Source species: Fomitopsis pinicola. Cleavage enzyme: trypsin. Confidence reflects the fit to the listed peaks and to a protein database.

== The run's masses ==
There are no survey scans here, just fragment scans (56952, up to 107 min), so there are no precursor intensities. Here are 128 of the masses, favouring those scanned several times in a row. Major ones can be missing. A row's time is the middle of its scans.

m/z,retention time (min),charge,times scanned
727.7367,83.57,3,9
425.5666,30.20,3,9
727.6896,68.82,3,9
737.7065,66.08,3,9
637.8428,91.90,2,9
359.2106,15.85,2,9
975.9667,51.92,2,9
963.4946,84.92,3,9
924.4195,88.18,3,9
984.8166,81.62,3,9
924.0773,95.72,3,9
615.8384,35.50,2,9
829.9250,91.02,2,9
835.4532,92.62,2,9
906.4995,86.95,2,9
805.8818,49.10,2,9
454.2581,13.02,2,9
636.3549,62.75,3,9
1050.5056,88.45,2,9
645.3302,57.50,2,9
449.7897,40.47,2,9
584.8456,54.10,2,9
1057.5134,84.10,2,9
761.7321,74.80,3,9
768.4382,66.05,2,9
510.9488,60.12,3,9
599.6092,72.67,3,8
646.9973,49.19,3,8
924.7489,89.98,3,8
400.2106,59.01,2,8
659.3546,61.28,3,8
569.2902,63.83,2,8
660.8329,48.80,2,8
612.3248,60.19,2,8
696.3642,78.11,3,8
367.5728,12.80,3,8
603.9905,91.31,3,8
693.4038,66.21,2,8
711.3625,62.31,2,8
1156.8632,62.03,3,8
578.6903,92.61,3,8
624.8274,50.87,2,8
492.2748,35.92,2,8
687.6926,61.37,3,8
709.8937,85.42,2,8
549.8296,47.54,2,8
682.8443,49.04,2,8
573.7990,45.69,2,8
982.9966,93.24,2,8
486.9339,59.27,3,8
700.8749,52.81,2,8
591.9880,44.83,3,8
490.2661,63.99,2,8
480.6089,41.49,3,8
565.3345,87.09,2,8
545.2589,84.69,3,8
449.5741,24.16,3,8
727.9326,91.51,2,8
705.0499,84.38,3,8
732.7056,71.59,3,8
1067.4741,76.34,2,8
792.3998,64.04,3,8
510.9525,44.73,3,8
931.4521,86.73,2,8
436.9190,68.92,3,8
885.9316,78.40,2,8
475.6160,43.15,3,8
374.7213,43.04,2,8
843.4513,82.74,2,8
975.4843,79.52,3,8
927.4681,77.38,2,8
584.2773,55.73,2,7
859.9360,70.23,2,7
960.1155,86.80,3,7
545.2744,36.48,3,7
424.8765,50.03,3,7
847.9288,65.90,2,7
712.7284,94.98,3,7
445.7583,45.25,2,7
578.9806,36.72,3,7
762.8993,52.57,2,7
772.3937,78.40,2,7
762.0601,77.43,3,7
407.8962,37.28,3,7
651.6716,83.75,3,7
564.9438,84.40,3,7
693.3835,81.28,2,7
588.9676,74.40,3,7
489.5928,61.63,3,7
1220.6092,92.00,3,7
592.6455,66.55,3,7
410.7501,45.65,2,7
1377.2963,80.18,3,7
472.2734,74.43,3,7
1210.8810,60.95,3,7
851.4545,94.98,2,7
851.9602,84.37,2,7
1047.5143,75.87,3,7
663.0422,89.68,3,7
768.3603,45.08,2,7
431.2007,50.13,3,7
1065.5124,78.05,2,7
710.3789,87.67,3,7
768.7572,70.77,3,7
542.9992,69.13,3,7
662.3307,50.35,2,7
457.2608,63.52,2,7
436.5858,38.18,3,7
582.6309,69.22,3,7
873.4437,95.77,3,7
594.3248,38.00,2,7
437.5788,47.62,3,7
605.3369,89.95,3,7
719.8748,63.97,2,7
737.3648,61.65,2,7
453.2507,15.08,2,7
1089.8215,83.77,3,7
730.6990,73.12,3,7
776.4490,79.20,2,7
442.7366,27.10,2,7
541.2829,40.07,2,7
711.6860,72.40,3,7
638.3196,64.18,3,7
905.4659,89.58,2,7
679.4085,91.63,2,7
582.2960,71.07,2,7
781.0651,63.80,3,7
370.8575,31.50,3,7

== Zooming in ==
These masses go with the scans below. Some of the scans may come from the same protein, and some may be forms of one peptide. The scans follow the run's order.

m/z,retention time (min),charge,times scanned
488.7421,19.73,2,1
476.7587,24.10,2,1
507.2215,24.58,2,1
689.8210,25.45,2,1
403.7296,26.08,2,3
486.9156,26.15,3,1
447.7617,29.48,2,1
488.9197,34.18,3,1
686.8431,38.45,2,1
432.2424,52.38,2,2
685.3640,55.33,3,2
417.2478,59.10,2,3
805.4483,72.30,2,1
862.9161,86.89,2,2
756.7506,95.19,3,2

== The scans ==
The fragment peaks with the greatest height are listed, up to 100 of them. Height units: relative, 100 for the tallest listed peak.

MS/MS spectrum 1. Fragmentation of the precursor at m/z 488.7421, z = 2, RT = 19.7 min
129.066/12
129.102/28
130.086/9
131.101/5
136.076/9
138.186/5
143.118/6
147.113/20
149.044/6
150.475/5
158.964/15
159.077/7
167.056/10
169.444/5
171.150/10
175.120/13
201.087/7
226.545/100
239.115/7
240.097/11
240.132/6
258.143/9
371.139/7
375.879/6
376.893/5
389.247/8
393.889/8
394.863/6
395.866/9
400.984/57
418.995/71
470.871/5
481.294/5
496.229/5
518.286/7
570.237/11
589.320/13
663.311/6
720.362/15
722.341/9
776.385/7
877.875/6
Interpretation: QQMAELEK (prob. 0.99)
Source protein: MPN domain-containing protein (FOMPIDRAFT_1051464, S8DZL4, Fomitopsis schrenkii)
Labelled peaks: 129.102 (y1-18) | 130.086 (y1-17) | 147.113 (y1) | 239.115 (b2-18) | 240.097 (b2-17) | 258.143 (y2-18) | 371.139 (b3-17) | 518.286 (y4) | 570.237 (b5-18) | 589.320 (y5) | 720.362 (y6)

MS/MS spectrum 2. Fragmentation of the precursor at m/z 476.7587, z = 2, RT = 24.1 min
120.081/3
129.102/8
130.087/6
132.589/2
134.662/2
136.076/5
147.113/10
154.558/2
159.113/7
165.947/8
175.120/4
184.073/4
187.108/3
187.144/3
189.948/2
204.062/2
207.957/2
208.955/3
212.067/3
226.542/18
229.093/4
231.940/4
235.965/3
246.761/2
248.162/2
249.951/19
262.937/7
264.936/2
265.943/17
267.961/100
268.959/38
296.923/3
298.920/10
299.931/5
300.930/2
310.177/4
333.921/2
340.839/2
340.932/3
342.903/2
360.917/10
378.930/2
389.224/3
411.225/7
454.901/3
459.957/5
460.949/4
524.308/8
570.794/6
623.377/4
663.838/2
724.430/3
Interpretation: NNTVLTYK (prob. 0.90)
Source protein: MPN domain-containing protein (FOMPIDRAFT_1051464, S8DZL4, Fomitopsis schrenkii)
Labelled peaks: 129.102 (y1-18) | 130.087 (y1-17) | 136.076 (immonium Y) | 147.113 (y1) | 212.067 (b2-17) | 229.093 (b2) | 310.177 (y2) | 411.225 (y3) | 524.308 (y4) | 623.377 (y5) | 724.430 (y6)

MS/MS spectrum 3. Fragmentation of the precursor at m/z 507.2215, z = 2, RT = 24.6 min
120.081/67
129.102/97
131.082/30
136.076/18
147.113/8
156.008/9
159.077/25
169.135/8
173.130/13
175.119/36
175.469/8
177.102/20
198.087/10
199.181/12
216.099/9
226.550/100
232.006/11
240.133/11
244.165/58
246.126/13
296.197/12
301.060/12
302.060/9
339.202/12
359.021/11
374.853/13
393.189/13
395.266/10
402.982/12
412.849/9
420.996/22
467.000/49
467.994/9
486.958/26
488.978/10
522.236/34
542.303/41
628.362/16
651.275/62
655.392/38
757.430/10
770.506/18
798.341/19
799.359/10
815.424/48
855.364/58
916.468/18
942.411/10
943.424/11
Interpretation: ASGFEESMR (prob. 0.99)
Source protein: MPN domain-containing protein (FOMPIDRAFT_1051464, S8DZL4, Fomitopsis schrenkii)
Labelled peaks: 120.081 (immonium F) | 131.082 (a2) | 159.077 (b2) | 175.119 (y1) | 198.087 (b3-18) | 216.099 (b3) | 393.189 (y3) | 522.236 (y4) | 651.275 (y5) | 798.341 (y6) | 855.364 (y7) | 942.411 (y8)

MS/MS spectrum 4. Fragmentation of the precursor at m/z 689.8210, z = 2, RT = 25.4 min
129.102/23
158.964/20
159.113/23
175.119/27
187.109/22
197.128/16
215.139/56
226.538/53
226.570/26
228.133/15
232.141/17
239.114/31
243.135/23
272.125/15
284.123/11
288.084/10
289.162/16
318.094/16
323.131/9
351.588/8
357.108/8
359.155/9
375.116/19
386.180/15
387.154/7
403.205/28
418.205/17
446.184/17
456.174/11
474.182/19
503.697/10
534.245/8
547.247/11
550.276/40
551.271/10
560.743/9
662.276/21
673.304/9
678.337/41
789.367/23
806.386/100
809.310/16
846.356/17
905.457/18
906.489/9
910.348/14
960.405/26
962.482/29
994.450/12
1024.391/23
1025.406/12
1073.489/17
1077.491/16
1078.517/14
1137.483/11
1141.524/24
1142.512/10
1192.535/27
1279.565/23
Interpretation: VSDDGVQQFNNR (prob. 0.99)
Source protein: MPN domain-containing protein (FOMPIDRAFT_1051464, S8DZL4, Fomitopsis schrenkii)
Labelled peaks: 159.113 (a2) | 175.119 (y1) | 187.109 (b2) | 228.133 (int. VQ) | 272.125 (int. DGV) | 284.123 (b3-18) | 288.084 (int. DDG) | 289.162 (y2) | 318.094 (int. SDD) | 375.116 (int. SDDG) | 386.180 (y3-17) | 387.154 (int. DDGV) | 403.205 (y3) | 456.174 (b5-18) | 474.182 (b5) | 550.276 (y4) | 678.337 (y5) | 789.367 (y6-17) | 806.386 (y6) | 905.457 (y7) | 962.482 (y8) | 1192.535 (y10) | 1279.565 (y11)

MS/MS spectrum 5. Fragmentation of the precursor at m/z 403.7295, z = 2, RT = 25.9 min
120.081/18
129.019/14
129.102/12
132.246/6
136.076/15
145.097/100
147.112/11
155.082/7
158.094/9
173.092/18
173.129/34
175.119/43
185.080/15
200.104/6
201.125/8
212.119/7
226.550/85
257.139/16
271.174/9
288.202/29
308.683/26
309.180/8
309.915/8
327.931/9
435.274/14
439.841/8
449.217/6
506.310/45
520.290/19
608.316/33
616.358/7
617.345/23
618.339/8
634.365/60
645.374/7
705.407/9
Interpretation: TAQAFLR (prob. 0.99)
Source protein: MPN domain-containing protein (FOMPIDRAFT_1051464, S8DZL4, Fomitopsis schrenkii)
Labelled peaks: 120.081 (immonium F) | 145.097 (a2) | 155.082 (b2-18) | 158.094 (y1-17) | 173.092 (b2) | 175.119 (y1) | 200.104 (int. AQ) | 271.174 (y2-17) | 288.202 (y2) | 309.180 (y5-17(2+)) | 435.274 (y3) | 506.310 (y4) | 617.345 (y5-17) | 634.365 (y5) | 705.407 (y6)

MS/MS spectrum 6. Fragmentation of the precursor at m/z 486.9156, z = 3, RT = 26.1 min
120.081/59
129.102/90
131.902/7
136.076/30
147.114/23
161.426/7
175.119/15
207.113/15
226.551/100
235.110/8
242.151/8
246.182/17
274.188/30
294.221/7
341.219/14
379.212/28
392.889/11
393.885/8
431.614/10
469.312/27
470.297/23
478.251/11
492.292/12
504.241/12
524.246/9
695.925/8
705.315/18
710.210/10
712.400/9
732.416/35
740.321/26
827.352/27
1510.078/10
Interpretation: LQHIYVSNDDVR (prob. 0.99)
Source protein: MPN domain-containing protein (FOMPIDRAFT_1051464, S8DZL4, Fomitopsis schrenkii)
Labelled peaks: 136.076 (immonium Y) | 175.119 (y1) | 242.151 (b2) | 274.188 (y2) | 379.212 (b3) | 478.251 (b8(2+)) | 492.292 (b4) | 504.241 (y4) | 705.315 (y6)

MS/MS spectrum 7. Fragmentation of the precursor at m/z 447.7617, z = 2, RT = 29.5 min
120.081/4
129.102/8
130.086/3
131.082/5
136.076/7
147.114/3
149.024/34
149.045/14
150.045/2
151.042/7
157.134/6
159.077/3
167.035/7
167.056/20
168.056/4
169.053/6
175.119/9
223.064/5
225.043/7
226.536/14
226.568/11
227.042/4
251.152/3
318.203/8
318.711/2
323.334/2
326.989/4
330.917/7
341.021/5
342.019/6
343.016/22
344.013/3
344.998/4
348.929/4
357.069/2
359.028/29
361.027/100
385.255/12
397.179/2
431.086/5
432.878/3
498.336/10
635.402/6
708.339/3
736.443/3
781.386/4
Interpretation: SATHLPLR (prob. 0.80)
Source protein: MPN domain-containing protein (FOMPIDRAFT_1051464, S8DZL4, Fomitopsis schrenkii), if the peptide is right
Labelled peaks: 131.082 (a2) | 159.077 (b2) | 175.119 (y1) | 318.203 (y5(2+)) | 385.255 (y3) | 397.179 (b4) | 498.336 (y4) | 635.402 (y5) | 736.443 (y6)

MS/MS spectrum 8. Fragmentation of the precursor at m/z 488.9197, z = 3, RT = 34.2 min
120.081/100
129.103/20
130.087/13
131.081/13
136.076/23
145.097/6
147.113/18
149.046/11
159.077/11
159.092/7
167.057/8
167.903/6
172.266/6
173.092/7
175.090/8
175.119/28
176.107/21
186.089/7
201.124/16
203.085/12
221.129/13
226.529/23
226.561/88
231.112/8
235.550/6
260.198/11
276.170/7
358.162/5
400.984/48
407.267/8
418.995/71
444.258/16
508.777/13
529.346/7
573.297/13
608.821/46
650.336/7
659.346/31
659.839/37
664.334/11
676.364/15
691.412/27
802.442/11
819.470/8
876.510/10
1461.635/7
Interpretation: FTAEESRDLIQR (prob. 0.99)
Source protein: MPN domain-containing protein (FOMPIDRAFT_1051464, S8DZL4, Fomitopsis schrenkii)
Labelled peaks: 120.081 (immonium F) | 175.119 (y1) | 221.129 (a2) | 231.112 (b2-18) | 444.258 (y7(2+)) | 508.777 (y8(2+)) | 529.346 (y4) | 573.297 (y9(2+)) | 608.821 (y10(2+)) | 650.336 (y11-18(2+)) | 659.346 (y11(2+))

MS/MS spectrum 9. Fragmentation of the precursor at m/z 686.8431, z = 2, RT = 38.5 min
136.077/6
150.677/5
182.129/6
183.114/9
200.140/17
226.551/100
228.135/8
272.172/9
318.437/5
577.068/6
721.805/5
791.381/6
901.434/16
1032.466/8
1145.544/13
Interpretation: QVLMSSGSTTFSK (prob. 0.90)
Source protein: MPN domain-containing protein (FOMPIDRAFT_1051464, S8DZL4, Fomitopsis schrenkii)
Labelled peaks: 200.140 (a2) | 228.135 (b2) | 901.434 (y9) | 1032.466 (y10) | 1145.544 (y11)

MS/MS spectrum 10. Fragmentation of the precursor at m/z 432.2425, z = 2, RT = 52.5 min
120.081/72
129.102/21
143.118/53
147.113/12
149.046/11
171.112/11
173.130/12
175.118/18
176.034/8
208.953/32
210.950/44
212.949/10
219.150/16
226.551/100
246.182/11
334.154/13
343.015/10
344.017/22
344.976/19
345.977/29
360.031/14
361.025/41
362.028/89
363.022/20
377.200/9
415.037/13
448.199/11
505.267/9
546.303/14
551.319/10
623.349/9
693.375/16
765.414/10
Interpretation: AVFWNVK (prob. 0.90)
Source protein: MPN domain-containing protein (FOMPIDRAFT_1051464, S8DZL4, Fomitopsis schrenkii)
Labelled peaks: 120.081 (immonium F) | 129.102 (y1-18) | 143.118 (a2) | 147.113 (y1) | 171.112 (b2) | 246.182 (y2) | 448.199 (int. FWN) | 546.303 (y4) | 693.375 (y5)

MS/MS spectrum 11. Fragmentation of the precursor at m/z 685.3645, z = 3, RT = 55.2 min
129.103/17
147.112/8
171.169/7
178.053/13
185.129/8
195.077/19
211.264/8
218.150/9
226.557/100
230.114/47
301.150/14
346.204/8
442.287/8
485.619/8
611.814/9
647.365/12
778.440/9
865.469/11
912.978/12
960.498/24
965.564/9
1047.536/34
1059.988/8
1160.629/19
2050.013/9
Interpretation: TQALELTHLSPTDVTTQAK (prob. 0.99)
Source protein: MPN domain-containing protein (FOMPIDRAFT_1051464, S8DZL4, Fomitopsis schrenkii)
Labelled peaks: 129.103 (y1-18) | 147.112 (y1) | 185.129 (int. AL) | 218.150 (y2) | 230.114 (b2) | 301.150 (b3) | 346.204 (y3) | 647.365 (y6) | 912.978 (y17(2+)) | 960.498 (y9) | 1047.536 (y10) | 1160.629 (y11)

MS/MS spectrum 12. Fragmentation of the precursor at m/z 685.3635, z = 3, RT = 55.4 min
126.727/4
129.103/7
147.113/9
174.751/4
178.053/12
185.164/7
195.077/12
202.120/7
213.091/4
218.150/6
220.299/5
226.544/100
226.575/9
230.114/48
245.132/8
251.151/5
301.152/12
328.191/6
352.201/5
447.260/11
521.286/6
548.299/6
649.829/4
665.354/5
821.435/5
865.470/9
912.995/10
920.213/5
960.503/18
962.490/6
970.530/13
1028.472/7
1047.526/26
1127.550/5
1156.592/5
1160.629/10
The same precursor as scan 11 and at about the same time. Recurring here: that scan's b2, b3, y1, y2, y9, y10, y11 and y17(2+).
Interpretation: TQALELTHLSPTDVTTQAK (prob. 0.99)
Source protein: MPN domain-containing protein (FOMPIDRAFT_1051464, S8DZL4, Fomitopsis schrenkii)
Labelled peaks: 129.103 (y1-18) | 147.113 (y1) | 202.120 (a2) | 213.091 (b2-17) | 218.150 (y2) | 230.114 (b2) | 301.152 (b3) | 352.201 (int. LTH) | 447.260 (y4) | 548.299 (y5) | 912.995 (y17(2+)) | 960.503 (y9) | 1047.526 (y10) | 1160.629 (y11)

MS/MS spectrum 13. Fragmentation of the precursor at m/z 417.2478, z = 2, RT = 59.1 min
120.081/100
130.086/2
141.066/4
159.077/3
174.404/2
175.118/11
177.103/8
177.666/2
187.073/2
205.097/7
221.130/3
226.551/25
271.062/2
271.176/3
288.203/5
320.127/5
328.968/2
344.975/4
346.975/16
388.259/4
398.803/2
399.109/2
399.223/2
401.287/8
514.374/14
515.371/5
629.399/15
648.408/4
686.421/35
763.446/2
Interpretation: FGDLILR (prob. 0.99)
Source protein: MPN domain-containing protein (FOMPIDRAFT_1051464, S8DZL4, Fomitopsis schrenkii)
Labelled peaks: 120.081 (immonium F) | 175.118 (y1) | 177.103 (a2) | 205.097 (b2) | 271.176 (y2-17) | 288.203 (y2) | 320.127 (b3) | 399.223 (int. GDLI) | 401.287 (y3) | 514.374 (y4) | 629.399 (y5) | 686.421 (y6)

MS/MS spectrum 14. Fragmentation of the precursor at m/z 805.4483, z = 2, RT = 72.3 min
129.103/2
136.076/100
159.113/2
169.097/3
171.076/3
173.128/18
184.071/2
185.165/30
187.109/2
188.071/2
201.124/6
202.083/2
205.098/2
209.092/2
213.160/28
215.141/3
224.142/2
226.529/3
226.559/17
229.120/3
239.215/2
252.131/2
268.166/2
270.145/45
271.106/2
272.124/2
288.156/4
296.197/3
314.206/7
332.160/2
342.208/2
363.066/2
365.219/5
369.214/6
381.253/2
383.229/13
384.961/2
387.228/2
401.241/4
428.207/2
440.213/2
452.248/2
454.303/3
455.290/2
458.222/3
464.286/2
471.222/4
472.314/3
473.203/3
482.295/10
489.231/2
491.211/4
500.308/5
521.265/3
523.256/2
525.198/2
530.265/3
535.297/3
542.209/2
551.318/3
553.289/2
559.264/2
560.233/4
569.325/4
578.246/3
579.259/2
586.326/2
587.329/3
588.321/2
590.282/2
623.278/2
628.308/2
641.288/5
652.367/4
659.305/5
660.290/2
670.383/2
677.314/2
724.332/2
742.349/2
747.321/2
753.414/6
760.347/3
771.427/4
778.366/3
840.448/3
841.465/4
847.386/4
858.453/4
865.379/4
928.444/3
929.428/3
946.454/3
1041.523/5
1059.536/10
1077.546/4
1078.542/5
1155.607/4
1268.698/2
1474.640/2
Interpretation: DIILGQEIAAPSVQR (prob. 0.90)
Source protein: MPN domain-containing protein (FOMPIDRAFT_1051464, S8DZL4, Fomitopsis schrenkii)
Labelled peaks: 201.124 (a2) | 229.120 (b2) | 314.206 (a3) | 342.208 (b3) | 455.290 (b4) | 586.326 (y5) | 1155.607 (y11) | 1268.698 (y12)

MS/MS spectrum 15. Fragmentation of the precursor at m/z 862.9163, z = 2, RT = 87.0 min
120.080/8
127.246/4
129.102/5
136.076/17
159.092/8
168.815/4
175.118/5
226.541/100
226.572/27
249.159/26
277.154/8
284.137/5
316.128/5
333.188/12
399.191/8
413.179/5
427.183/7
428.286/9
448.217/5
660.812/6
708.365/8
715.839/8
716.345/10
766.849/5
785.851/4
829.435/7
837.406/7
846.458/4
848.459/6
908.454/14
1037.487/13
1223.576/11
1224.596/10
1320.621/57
Interpretation: YLQPWEAEFLDSAR (prob. 0.99)
Source protein: MPN domain-containing protein (FOMPIDRAFT_1051464, S8DZL4, Fomitopsis schrenkii)
Labelled peaks: 120.080 (immonium F) | 136.076 (immonium Y) | 159.092 (immonium W) | 175.118 (y1) | 249.159 (a2) | 277.154 (b2) | 284.137 (int. PW) | 316.128 (int. WE) | 333.188 (y3) | 413.179 (int. PWE) | 448.217 (y4) | 660.812 (y11(2+)) | 708.365 (y6) | 715.839 (y12-18(2+)) | 716.345 (y12-18(2+) M+1) | 837.406 (y7) | 908.454 (y8) | 1037.487 (y9) | 1223.576 (y10) | 1320.621 (y11)

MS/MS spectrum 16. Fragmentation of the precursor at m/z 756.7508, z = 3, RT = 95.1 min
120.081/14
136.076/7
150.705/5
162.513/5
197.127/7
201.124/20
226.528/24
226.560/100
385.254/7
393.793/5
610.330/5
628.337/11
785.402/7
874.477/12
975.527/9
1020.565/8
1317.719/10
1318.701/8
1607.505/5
Interpretation: EVPVLYHITGAITFVNEIPR (prob. 0.90)
Source protein: MPN domain-containing protein (FOMPIDRAFT_1051464, S8DZL4, Fomitopsis schrenkii)
Labelled peaks: 120.081 (immonium F) | 136.076 (immonium Y) | 201.124 (a2) | 385.254 (y3) | 610.330 (y5-18) | 628.337 (y5) | 874.477 (y7) | 975.527 (y8) | 1020.565 (y18(2+)) | 1317.719 (y12)

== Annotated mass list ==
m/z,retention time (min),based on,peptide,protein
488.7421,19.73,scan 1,QQMAELEK,MPN domain-containing protein (S8DZL4)
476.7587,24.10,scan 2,NNTVLTYK,MPN domain-containing protein (S8DZL4)
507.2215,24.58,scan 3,ASGFEESMR,MPN domain-containing protein (S8DZL4)
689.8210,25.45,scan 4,VSDDGVQQFNNR,MPN domain-containing protein (S8DZL4)
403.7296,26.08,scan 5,TAQAFLR,MPN domain-containing protein (S8DZL4)
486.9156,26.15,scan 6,LQHIYVSNDDVR,MPN domain-containing protein (S8DZL4)
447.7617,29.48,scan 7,SATHLPLR (uncertain),"MPN domain-containing protein (S8DZL4), if the peptide is right"
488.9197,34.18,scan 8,FTAEESRDLIQR,MPN domain-containing protein (S8DZL4)
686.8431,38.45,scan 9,QVLMSSGSTTFSK,MPN domain-containing protein (S8DZL4)
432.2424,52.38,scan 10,AVFWNVK,MPN domain-containing protein (S8DZL4)
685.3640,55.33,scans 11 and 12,TQALELTHLSPTDVTTQAK,MPN domain-containing protein (S8DZL4)
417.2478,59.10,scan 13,FGDLILR,MPN domain-containing protein (S8DZL4)
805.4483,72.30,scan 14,DIILGQEIAAPSVQR,MPN domain-containing protein (S8DZL4)
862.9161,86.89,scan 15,YLQPWEAEFLDSAR,MPN domain-containing protein (S8DZL4)
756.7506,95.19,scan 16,EVPVLYHITGAITFVNEIPR,MPN domain-containing protein (S8DZL4)

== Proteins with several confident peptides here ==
- Scans 1, 2, 3, 4, 5, 6, 8, 9, 10, 11, 12, 13, 14, 15 and 16: 14 peptides of MPN domain-containing protein (FOMPIDRAFT_1051464, S8DZL4, Fomitopsis schrenkii). These scans cover residues 120-139, 1014-1021, 1102-1113, 1153-1159, 1227-1245, 1248-1260, 1373-1386, 1508-1516, 1904-1910, 2011-2033, 2089-2100 and 2185-2203 of its 2339 residues. Scan 7 may belong here too.